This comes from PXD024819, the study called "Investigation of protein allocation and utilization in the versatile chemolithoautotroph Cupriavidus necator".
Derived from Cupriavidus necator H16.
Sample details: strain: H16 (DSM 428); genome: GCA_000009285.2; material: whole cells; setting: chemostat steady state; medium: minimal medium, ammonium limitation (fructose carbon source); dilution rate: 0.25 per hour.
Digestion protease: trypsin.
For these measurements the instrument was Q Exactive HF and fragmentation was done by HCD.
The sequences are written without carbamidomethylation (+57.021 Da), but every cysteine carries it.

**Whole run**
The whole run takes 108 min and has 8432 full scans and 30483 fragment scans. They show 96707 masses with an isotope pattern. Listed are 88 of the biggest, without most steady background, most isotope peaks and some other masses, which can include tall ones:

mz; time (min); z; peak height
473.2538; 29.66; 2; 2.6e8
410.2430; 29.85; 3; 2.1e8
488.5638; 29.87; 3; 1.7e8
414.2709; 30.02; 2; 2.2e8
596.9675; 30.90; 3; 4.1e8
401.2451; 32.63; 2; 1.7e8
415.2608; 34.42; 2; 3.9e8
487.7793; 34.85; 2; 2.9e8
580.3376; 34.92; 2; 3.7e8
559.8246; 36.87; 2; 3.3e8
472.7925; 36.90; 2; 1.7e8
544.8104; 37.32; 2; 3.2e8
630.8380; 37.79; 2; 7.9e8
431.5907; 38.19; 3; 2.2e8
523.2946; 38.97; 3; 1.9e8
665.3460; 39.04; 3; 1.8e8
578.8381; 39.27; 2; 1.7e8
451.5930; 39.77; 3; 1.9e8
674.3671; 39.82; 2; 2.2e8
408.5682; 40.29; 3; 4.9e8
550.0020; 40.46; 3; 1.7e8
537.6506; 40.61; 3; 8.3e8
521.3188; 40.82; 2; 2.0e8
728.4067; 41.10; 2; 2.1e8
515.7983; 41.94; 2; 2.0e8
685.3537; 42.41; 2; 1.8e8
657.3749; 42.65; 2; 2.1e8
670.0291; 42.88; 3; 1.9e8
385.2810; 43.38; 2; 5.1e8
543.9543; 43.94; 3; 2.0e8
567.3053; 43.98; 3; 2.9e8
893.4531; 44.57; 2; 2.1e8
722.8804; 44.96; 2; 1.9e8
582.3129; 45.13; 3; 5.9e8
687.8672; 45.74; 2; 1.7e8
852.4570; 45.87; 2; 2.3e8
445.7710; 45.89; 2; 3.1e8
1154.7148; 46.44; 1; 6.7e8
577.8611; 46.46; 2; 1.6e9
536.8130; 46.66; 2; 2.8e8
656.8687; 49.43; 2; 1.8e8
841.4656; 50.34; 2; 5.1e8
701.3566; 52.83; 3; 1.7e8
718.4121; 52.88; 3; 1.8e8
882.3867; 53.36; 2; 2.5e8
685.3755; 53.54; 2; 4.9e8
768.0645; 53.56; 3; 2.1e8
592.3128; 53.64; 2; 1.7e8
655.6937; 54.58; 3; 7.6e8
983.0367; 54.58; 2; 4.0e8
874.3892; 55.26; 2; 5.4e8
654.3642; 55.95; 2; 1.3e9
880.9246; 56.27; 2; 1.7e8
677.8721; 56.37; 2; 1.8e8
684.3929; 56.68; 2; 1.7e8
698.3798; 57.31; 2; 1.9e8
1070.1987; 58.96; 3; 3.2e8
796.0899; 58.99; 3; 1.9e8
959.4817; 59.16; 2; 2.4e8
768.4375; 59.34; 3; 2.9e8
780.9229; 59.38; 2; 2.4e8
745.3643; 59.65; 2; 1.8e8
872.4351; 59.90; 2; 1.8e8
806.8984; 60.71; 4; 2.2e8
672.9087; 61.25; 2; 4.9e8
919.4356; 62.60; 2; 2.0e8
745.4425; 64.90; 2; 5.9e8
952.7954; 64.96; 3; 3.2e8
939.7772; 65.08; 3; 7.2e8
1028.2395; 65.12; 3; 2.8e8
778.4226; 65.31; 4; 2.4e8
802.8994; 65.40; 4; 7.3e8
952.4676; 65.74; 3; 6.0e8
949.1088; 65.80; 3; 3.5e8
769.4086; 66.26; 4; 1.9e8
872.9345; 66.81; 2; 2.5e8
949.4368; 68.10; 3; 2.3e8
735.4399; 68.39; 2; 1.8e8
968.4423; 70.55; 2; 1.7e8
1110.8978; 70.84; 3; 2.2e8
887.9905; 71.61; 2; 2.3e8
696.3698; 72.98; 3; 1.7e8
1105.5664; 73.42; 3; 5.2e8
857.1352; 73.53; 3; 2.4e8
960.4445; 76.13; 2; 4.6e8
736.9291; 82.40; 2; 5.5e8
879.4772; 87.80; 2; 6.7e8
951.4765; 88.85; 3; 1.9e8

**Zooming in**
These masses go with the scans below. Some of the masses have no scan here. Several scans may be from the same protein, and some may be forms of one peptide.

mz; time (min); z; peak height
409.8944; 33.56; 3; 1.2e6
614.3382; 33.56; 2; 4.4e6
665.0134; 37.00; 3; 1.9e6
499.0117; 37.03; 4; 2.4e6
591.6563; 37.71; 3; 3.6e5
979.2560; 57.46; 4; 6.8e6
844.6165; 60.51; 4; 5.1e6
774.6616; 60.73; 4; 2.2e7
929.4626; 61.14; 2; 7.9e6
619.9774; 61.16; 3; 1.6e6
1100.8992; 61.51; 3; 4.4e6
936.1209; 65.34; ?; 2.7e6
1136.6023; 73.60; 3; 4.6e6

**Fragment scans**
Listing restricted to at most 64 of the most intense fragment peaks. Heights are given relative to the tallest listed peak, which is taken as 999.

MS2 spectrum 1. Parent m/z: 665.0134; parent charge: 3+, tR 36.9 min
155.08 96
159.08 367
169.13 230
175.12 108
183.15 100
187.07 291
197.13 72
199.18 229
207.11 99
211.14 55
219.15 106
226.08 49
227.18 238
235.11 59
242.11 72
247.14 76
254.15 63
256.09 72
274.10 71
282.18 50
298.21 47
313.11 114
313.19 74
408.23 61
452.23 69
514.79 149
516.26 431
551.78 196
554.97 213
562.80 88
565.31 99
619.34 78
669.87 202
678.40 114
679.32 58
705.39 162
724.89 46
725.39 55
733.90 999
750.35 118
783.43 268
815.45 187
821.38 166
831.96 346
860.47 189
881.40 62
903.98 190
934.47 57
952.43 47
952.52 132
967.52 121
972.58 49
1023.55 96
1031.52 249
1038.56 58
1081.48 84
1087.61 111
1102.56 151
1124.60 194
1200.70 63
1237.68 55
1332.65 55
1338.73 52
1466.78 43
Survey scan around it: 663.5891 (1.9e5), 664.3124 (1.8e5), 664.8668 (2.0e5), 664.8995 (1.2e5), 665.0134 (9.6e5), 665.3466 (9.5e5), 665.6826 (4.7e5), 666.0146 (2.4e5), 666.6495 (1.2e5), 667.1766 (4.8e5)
Fragment assignments: {"175.12": "y1 +R", "452.23": "y3 +YN", "565.31": "y4 +L", "678.40": "y5 +L", "815.45": "y6 +H", "408.23": "y6^2+", "1023.55": "y8 +AH", "1124.60": "y9 +T", "562.80": "y9^2+", "1237.68": "y10 +I", "619.34": "y10^2+", "1338.73": "y11 +T", "669.87": "y11^2+", "705.39": "y12^2+ +A", "1466.78": "y13 +G", "733.90": "y13^2+", "783.43": "y14^2+ +V", "831.96": "y15^2+ +P", "860.47": "y16^2+ +G", "903.98": "y17^2+ +S", "187.07": "b2 +DA", "274.10": "b3 +S", "724.89": "y13-H2O^2+", "725.39": "y13-NH3^2+", "256.09": "b3-H2O", "313.11": "b4-H2O", "159.08": "a2", "155.08": "int. GP", "169.13": "int. PV-CO", "197.13": "int. PV", "199.18": "int. LL-CO", "227.18": "int. LL", "242.11": "int. SGP", "254.15": "int. GPV"}
Call: DASGPVGATITAHHLLYNR
Confidence: secure, 99%
Runners-up: n/a

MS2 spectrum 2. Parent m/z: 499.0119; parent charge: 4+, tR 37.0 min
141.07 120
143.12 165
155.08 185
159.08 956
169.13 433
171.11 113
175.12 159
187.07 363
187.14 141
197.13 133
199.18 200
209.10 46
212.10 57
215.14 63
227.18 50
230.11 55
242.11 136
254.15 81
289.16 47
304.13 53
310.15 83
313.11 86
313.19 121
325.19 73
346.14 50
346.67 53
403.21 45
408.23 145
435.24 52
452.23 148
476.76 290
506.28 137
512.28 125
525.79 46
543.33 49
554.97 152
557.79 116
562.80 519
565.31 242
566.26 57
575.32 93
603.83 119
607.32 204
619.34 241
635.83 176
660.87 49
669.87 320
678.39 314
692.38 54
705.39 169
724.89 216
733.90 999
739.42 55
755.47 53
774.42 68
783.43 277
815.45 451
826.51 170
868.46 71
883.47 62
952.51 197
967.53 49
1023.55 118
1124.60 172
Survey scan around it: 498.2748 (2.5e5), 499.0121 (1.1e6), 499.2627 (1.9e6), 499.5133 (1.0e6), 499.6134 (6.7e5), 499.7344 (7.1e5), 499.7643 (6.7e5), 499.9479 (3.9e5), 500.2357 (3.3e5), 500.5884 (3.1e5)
The same neutral mass as scan 1, at another charge and at about the same time. Shared peaks include scan 1's y8, y9, y9^2+, y10^2+, y11^2+, y12^2+, y13^2+ and y14^2+.
Fragment assignments: {"175.12": "y1 +R", "289.16": "y2 +N", "452.23": "y3 +Y", "565.31": "y4 +L", "678.39": "y5 +L", "815.45": "y6 +H", "408.23": "y6^2+", "952.51": "y7 +H", "476.76": "y7^2+", "1023.55": "y8 +A", "512.28": "y8^2+", "1124.60": "y9 +T", "562.80": "y9^2+", "619.34": "y10^2+ +I", "669.87": "y11^2+ +T", "705.39": "y12^2+ +A", "733.90": "y13^2+ +G", "783.43": "y14^2+ +V", "554.97": "y15^3+ +P", "187.07": "b2 +DA", "660.87": "y11-H2O^2+", "724.89": "y13-H2O^2+", "774.42": "y14-H2O^2+", "313.11": "b4-H2O", "566.26": "b7-H2O", "159.08": "a2", "155.08": "int. GP", "169.13": "int. PV-CO", "187.14": "int. TI-CO", "197.13": "int. PV", "199.18": "int. LL-CO", "209.10": "int. AH", "212.10": "int. GAT-H2O", "215.14": "int. TI", "227.18": "int. LL", "230.11": "int. GAT", "242.11": "int. SGP", "254.15": "int. GPV", "310.15": "int. TAH", "325.19": "int. PVGA"}
Call: DASGPVGATITAHHLLYNR
Confidence: secure, 99%
Runners-up: n/a

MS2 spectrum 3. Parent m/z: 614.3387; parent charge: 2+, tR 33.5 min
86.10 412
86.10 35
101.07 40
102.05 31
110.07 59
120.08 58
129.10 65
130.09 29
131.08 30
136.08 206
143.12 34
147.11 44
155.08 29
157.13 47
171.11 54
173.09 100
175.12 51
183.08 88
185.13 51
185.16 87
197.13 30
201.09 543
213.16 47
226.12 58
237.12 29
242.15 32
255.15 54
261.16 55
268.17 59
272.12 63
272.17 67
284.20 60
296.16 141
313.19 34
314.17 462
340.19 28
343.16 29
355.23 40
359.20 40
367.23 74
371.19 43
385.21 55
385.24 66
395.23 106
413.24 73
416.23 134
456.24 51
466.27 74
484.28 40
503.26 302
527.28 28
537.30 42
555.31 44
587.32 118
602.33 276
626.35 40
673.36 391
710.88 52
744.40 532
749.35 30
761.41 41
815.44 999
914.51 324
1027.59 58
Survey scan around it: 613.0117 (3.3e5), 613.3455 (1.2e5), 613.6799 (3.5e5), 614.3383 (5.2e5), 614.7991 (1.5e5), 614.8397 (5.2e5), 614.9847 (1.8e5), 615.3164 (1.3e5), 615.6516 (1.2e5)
Fragment assignments: {"175.12": "y1 +R", "272.17": "y2 +P", "359.20": "y3 +S", "416.23": "y4 +G", "503.26": "y5 +S", "602.33": "y6 +V", "673.36": "y7 +A", "744.40": "y8 +A", "815.44": "y9 +A", "914.51": "y10 +V", "1027.59": "y11 +L", "201.09": "b2 +EA", "314.17": "b3 +L", "413.24": "b4 +V", "484.28": "b5 +A", "555.31": "b6 +A", "626.35": "b7 +A", "255.15": "y2-NH3", "183.08": "b2-H2O", "296.16": "b3-H2O", "395.23": "b4-H2O", "466.27": "b5-H2O", "537.30": "b6-H2O", "102.05": "a1", "173.09": "a2", "385.24": "a4", "143.12": "int. VA-CO", "157.13": "int. AL-CO", "171.11": "int. VA", "185.13": "int. AL", "185.16": "int. LV-CO", "213.16": "int. LV", "242.15": "int. VAA", "284.20": "int. ALV", "313.19": "int. VAAA", "355.23": "int. ALVA", "86.10": "Imm-L/I"}
Call: EALVAAAVSGSPR
Confidence: secure, 99%
Runners-up: n/a

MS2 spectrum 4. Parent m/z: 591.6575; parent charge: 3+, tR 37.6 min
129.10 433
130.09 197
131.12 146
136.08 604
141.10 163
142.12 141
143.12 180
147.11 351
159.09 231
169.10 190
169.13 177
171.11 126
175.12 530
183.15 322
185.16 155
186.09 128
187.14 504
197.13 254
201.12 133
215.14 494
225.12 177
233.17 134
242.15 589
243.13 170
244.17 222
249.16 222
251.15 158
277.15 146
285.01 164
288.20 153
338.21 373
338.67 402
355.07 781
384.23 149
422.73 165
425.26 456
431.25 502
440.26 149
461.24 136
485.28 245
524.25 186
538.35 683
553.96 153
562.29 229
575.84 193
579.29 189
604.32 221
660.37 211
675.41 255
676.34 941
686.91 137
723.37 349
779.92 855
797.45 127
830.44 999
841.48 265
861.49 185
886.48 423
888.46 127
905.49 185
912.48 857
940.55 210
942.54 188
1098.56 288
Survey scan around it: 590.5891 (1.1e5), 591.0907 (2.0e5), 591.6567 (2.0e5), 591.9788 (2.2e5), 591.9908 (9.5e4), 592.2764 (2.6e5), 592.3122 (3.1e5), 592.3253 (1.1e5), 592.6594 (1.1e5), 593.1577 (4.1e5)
Fragment assignments: {"175.12": "y1 +R", "288.20": "y2 +L", "425.26": "y3 +H", "538.35": "y4 +L", "675.41": "y5 +H", "338.21": "y5^2+", "861.49": "y6 +W", "431.25": "y6^2+", "723.37": "y11^2+", "779.92": "y12^2+ +I", "830.44": "y13^2+ +T", "553.96": "y13^3+", "215.14": "b2 +LT", "797.45": "b7", "912.48": "b8 +D", "1098.56": "b9 +W", "422.73": "y6-NH3^2+", "197.13": "b2-H2O", "187.14": "a2", "251.15": "int. HL", "159.09": "Imm-W"}
Call: LTITRPDDWHLHLR
Confidence: secure, 99%
Runners-up: n/a

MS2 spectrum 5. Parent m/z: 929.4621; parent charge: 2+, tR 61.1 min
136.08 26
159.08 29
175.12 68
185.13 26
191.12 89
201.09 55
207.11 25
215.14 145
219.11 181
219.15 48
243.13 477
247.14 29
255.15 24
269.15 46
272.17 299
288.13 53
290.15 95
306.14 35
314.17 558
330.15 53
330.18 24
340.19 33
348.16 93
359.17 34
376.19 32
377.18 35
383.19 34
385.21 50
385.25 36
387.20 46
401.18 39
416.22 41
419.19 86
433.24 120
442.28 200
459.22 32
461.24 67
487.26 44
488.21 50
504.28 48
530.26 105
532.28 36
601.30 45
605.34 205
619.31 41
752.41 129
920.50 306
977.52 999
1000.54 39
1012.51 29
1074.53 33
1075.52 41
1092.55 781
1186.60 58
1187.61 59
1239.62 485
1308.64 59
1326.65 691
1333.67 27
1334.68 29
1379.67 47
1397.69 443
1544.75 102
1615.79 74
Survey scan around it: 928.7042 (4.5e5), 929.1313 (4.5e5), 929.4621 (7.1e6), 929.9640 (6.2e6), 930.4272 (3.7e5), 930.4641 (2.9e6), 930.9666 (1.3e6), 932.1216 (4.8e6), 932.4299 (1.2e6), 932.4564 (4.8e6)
Fragment assignments: {"175.12": "y1 +R", "272.17": "y2 +P", "385.25": "y3 +L", "442.28": "y4 +G", "605.34": "y5 +Y", "752.41": "y6 +F", "920.50": "y8 +PA", "977.52": "y9 +G", "1092.55": "y10 +N(+0.98)", "1239.62": "y11 +F", "1326.65": "y12 +S", "1397.69": "y13 +A", "1544.75": "y14 +F", "1615.79": "y15 +A", "243.13": "b2 +LE", "314.17": "b3 +A", "461.24": "b4 +F", "532.28": "b5 +A", "619.31": "b6 +S", "255.15": "y2-NH3", "1075.52": "y10-NH3", "1308.64": "y12-H2O", "1379.67": "y13-H2O", "601.30": "b6-H2O", "215.14": "a2", "433.24": "a4", "504.28": "a5", "159.08": "int. AS", "191.12": "int. AF-CO", "201.09": "int. EA", "219.11": "int. AF", "288.13": "int. FAS-H2O", "290.15": "int. AFA", "306.14": "int. FAS", "330.15": "int. EAF-H2O", "348.16": "int. EAF", "377.18": "int. AFAS", "419.19": "int. EAFA", "136.08": "Imm-Y"}
Call: LEAFASFN(+0.98)GPAFYGLPR
Confidence: secure, 99%
Runners-up: n/a

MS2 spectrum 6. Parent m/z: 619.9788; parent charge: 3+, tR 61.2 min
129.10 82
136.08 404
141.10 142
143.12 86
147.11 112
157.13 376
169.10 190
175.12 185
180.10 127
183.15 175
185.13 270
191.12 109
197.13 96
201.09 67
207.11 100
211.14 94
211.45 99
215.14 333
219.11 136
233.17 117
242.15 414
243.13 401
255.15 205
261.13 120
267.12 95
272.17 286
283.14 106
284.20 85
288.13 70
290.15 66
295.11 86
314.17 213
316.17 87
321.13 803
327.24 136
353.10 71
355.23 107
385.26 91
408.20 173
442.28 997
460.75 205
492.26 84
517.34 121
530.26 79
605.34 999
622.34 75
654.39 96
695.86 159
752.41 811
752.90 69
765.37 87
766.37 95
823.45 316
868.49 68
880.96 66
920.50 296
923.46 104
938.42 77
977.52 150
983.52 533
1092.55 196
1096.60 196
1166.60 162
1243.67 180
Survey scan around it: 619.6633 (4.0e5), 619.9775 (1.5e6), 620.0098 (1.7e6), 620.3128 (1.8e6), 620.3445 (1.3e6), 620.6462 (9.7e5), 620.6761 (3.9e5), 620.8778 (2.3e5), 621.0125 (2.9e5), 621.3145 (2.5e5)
Same neutral mass as scan 5, at another charge and at about the same time. Shared peaks include scan 5's y2, y3, y4, y5, y6, y8, y9 and y10.
Fragment assignments: {"175.12": "y1 +R", "272.17": "y2 +P", "385.26": "y3 +L", "442.28": "y4 +G", "605.34": "y5 +Y", "752.41": "y6 +F", "823.45": "y7 +A", "920.50": "y8 +P", "460.75": "y8^2+", "977.52": "y9 +G", "1092.55": "y10 +N(+0.98)", "243.13": "b2 +LE", "314.17": "b3 +A", "938.42": "b9", "255.15": "y2-NH3", "215.14": "a2", "141.10": "int. PA-CO", "169.10": "int. PA", "183.15": "int. LP-CO", "191.12": "int. AF-CO", "201.09": "int. EA", "211.14": "int. LP", "219.11": "int. AF", "290.15": "int. AFA", "316.17": "int. PAF", "136.08": "Imm-Y"}
Call: LEAFASFN(+0.98)GPAFYGLPR
Confidence: secure, 98%
Runners-up: n/a

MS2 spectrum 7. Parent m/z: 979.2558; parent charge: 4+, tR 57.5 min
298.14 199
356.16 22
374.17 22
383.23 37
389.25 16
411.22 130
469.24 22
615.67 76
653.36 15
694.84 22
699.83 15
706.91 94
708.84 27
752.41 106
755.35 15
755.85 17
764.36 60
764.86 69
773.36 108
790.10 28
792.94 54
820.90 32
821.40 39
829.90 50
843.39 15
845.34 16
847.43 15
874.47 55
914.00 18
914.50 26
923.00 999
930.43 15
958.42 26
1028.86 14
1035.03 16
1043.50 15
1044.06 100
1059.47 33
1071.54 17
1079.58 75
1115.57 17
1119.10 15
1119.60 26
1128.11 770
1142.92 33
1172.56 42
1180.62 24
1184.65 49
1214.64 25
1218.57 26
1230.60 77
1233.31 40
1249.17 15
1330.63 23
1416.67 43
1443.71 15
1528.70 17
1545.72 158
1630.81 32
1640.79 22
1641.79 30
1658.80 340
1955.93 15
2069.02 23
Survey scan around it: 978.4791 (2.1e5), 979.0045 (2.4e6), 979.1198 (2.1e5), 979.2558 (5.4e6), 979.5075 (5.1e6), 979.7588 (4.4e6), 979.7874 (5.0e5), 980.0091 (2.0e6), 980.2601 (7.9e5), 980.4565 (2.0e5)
Fragment assignments: {"389.25": "y3 +TLR", "706.91": "y13^2+", "792.94": "y15^2+ +GD", "874.47": "y16^2+ +Y", "923.00": "y17^2+ +P", "615.67": "y17^3+", "653.36": "y18^3+ +L", "1044.06": "y19^2+ +E", "1079.58": "y20^2+ +A", "1128.11": "y21^2+ +P", "752.41": "y21^3+", "1184.65": "y22^2+ +L", "790.10": "y22^3+", "1249.17": "y23^2+ +E", "1071.54": "y28^3+", "1142.92": "y30^3+ +TL", "1180.62": "y31^3+ +L", "1233.31": "y33^3+ +GT", "374.17": "b4", "1115.57": "b10", "1230.60": "b11 +D", "1416.67": "b12 +W", "708.84": "b12^2+", "1545.72": "b13 +E", "773.36": "b13^2+", "1658.80": "b14 +L", "829.90": "b14^2+", "1955.93": "b17 +PAE", "2069.02": "b18 +L", "914.00": "y17-H2O^2+", "1119.10": "y21-H2O^2+", "1119.60": "y21-NH3^2+", "356.16": "b4-H2O", "469.24": "b5-H2O", "1528.70": "b13-NH3", "764.36": "b13-H2O^2+", "764.86": "b13-NH3^2+", "1640.79": "b14-H2O", "1641.79": "b14-NH3", "820.90": "b14-H2O^2+", "821.40": "b14-NH3^2+", "1630.81": "a14", "298.14": "int. PAE", "411.22": "int. ELPA", "914.50": "y17-H2O^2+ isotope"}
Call: NTGTLTLEREDWELPAELPYGDTTLVPLRGGETLR picked at isotope +1
Confidence: secure, 99%
Runners-up: n/a

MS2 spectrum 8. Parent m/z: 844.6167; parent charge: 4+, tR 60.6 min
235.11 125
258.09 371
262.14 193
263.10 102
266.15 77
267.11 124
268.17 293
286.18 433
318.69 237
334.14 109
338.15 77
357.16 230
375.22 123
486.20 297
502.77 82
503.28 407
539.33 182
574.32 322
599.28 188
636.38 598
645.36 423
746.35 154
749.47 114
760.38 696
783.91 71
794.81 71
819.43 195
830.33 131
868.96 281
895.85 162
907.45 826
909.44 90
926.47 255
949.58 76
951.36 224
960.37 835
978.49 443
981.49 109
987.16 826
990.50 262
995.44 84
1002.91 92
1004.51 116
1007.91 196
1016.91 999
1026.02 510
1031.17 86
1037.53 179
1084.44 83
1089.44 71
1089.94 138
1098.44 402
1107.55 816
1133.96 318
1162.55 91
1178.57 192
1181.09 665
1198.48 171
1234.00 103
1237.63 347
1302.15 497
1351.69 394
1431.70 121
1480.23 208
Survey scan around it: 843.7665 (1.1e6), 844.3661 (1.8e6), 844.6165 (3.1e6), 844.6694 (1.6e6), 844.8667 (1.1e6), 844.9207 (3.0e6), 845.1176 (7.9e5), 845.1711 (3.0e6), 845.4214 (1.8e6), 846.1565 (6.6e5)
Fragment assignments: {"262.14": "y2 +DK", "375.22": "y3 +L", "503.28": "y5 +GA", "574.32": "y6 +A", "645.36": "y7 +A", "760.38": "y8 +D", "907.45": "y9 +F", "978.49": "y10 +A", "1178.57": "y12 +AE", "267.11": "b2 +EH", "338.15": "b3 +A", "794.81": "b14^2+", "830.33": "b15^2+ +A", "895.85": "b16^2+ +M", "960.37": "b17^2+ +E", "1016.91": "b18^2+ +L", "1098.44": "b19^2+ +Y", "1133.96": "b20^2+ +A", "1198.48": "b21^2+ +E", "1234.00": "b22^2+ +A", "951.36": "b17-H2O^2+", "1007.91": "b18-H2O^2+", "1089.44": "b19-H2O^2+", "235.11": "int. YA", "263.10": "int. FD", "268.17": "int. TAL-H2O", "286.18": "int. TAL", "334.14": "int. AFD", "1089.94": "b19-H2O^2+ isotope"}
Call: EHACGCAGCYTALHAMELYAEAFDAAGALDK picked at isotope +2
Confidence: secure, 99%
Runners-up: n/a

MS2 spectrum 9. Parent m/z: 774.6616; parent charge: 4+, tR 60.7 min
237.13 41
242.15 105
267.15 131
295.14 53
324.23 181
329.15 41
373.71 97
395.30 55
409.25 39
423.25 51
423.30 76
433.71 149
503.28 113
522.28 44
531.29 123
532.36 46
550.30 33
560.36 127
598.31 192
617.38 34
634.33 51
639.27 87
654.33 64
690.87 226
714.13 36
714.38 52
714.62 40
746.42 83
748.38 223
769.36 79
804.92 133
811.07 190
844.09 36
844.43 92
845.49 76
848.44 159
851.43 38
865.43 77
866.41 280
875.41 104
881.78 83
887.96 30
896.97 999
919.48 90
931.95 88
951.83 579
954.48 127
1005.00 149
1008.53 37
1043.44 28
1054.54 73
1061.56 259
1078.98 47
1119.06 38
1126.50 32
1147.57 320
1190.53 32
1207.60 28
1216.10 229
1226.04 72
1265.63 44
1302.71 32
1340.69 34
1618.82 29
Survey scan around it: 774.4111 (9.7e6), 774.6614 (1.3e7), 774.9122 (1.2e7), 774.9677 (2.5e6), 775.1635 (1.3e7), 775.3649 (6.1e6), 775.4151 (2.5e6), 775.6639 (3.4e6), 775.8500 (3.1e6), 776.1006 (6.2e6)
Fragment assignments: {"550.30": "y4", "503.28": "y8^2+", "634.33": "y10^2+ +FD", "690.87": "y11^2+ +I", "748.38": "y12^2+ +D", "804.92": "y13^2+ +I", "848.44": "y14^2+ +S", "896.97": "y15^2+ +P", "598.31": "y15^3+", "954.48": "y16^2+ +D", "1005.00": "y17^2+ +T", "1054.54": "y18^2+ +V", "1119.06": "y19^2+ +E", "1147.57": "y20^2+ +G", "1216.10": "y21^2+ +H", "811.07": "y21^3+", "1265.63": "y22^2+ +V", "844.09": "y22^3+", "881.78": "y23^3+ +L", "919.48": "y24^3+ +L", "951.83": "y25^3+ +P", "714.13": "y25^4+", "1008.53": "y27^3+ +GL", "242.15": "b3 +AGL", "1302.71": "b13", "887.96": "y15-H2O^2+", "237.13": "int. VH", "324.23": "int. LPL", "423.30": "int. PLLV", "560.36": "int. PLLVH", "617.38": "int. PLLVHG", "714.38": "y25^4+ isotope", "714.62": "y25^4+ 2nd isotope", "844.43": "y22^3+ isotope"}
Call: AGLPLLVHGEVTDPSIDIFDREAVFIDR picked at isotope +1
Confidence: secure, 99%
Runners-up: n/a

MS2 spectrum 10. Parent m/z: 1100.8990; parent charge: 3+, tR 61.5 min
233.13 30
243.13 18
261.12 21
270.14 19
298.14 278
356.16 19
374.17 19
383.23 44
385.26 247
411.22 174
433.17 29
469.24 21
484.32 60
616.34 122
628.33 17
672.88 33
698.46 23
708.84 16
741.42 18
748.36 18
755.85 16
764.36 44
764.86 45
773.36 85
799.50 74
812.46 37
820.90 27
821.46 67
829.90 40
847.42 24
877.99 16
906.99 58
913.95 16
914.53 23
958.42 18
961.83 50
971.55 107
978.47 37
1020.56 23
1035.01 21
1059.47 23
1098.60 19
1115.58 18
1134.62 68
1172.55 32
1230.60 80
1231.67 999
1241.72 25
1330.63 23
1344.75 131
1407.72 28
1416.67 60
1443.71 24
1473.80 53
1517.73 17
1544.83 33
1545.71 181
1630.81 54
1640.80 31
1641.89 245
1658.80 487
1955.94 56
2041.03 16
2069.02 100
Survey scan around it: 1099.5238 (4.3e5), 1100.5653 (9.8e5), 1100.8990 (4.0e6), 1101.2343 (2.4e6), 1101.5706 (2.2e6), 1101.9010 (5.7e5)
Fragment assignments: {"385.26": "y3 +PLR", "484.32": "y4 +V", "698.46": "y6 +TL", "799.50": "y7 +T", "914.53": "y8 +D", "971.55": "y9 +G", "1134.62": "y10 +Y", "1231.67": "y11 +P", "616.34": "y11^2+", "1344.75": "y12 +L", "672.88": "y12^2+", "1473.80": "y13 +E", "1544.83": "y14 +A", "1641.89": "y15 +P", "877.99": "y16^2+ +L", "374.17": "b4", "1115.58": "b10", "1230.60": "b11 +D", "1416.67": "b12 +W", "708.84": "b12^2+", "1545.71": "b13 +E", "773.36": "b13^2+", "1658.80": "b14 +L", "829.90": "b14^2+", "913.95": "b16^2+ +PA", "1955.94": "b17 +E", "978.47": "b17^2+", "2069.02": "b18 +L", "1035.01": "b18^2+", "356.16": "b4-H2O", "469.24": "b5-H2O", "764.36": "b13-H2O^2+", "764.86": "b13-NH3^2+", "1640.80": "b14-H2O", "820.90": "b14-H2O^2+", "1517.73": "a13", "1630.81": "a14", "2041.03": "a18", "233.13": "int. PY-CO", "243.13": "int. LE", "261.12": "int. PY", "298.14": "int. PAE", "411.22": "int. ELPA", "433.17": "int. PYGD"}
Call: NTGTLTLEREDWELPAELPYGDTTLVPLR picked at isotope +1
Confidence: secure, 99%
Runners-up: n/a

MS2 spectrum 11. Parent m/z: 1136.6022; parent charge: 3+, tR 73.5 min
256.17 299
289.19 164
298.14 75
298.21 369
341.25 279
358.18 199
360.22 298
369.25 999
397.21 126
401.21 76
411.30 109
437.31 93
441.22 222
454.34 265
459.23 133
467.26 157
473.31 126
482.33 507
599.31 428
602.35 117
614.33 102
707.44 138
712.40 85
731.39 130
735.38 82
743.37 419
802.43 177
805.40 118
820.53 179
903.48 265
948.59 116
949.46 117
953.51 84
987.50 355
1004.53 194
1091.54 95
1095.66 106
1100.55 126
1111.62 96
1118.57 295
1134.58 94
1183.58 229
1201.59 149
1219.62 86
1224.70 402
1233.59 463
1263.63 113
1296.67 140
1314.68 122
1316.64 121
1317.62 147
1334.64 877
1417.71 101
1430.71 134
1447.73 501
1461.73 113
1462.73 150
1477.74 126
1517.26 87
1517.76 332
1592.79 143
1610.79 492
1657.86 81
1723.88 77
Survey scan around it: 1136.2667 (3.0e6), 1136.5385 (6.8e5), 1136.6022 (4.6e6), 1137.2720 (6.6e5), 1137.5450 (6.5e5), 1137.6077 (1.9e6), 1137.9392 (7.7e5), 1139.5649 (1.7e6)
Fragment assignments: {"289.19": "y3 +AAK", "360.22": "y4 +A", "473.31": "y5 +I", "602.35": "y6 +E", "731.39": "y7 +E", "802.43": "y8 +A", "903.48": "y9 +T", "1004.53": "y10 +T", "1118.57": "y11 +N", "1233.59": "y12 +D", "1334.64": "y13 +T", "1447.73": "y14 +L", "1610.79": "y15 +Y", "1723.88": "y16 +L", "1462.73": "y27^2+", "298.21": "b3 +ILA", "369.25": "b4 +A", "482.33": "b5 +L", "707.44": "b8 +PAG", "820.53": "b9 +L", "948.59": "b10 +Q", "1095.66": "b11 +F", "1224.70": "b12 +E", "987.50": "y10-NH3", "1316.64": "y13-H2O", "1317.62": "y13-NH3", "1430.71": "y14-NH3", "1592.79": "y15-H2O", "341.25": "a4", "454.34": "a5", "256.17": "int. LAA", "358.18": "int. PLM(+15.99)", "459.23": "int. PLM(+15.99)T", "467.26": "int. PAGLQ", "614.33": "int. PAGLQF"}
Call: ILAALPAGLQFEPLM(+15.99)TLYLTDNTTAEEIAAAK picked at isotope +2
Confidence: secure, 99%
Runners-up: n/a

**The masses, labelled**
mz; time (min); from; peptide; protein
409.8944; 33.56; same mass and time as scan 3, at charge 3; EALVAAAVSGSPR; pyrC
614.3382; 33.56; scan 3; EALVAAAVSGSPR; pyrC
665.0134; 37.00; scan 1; DASGPVGATITAHHLLYNR; pyrC
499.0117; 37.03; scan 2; DASGPVGATITAHHLLYNR; pyrC
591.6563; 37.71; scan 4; LTITRPDDWHLHLR; pyrC
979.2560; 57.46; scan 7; NTGTLTLEREDWELPAELPYGDTTLVPLRGGETLR picked at isotope +1; pyrC
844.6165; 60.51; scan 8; EHACGCAGCYTALHAMELYAEAFDAAGALDK picked at isotope +2; pyrC
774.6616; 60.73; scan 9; AGLPLLVHGEVTDPSIDIFDREAVFIDR picked at isotope +1; pyrC
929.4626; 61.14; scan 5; LEAFASFN(+0.98)GPAFYGLPR; pyrC
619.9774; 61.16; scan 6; LEAFASFN(+0.98)GPAFYGLPR; pyrC
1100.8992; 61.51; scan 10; NTGTLTLEREDWELPAELPYGDTTLVPLR picked at isotope +1; pyrC
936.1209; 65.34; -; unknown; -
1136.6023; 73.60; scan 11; ILAALPAGLQFEPLM(+15.99)TLYLTDNTTAEEIAAAK picked at isotope +2; pyrC

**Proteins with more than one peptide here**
- Scans 1, 2, 3, 4, 5, 6, 7, 8, 9, 10 and 11: 9 peptides of Dihydroorotase (pyrC, Q0KEE2). These scans cover residues 5-18, 60-91, 130-157, 187-205, 230-242 and 258-340 of its 344 residues.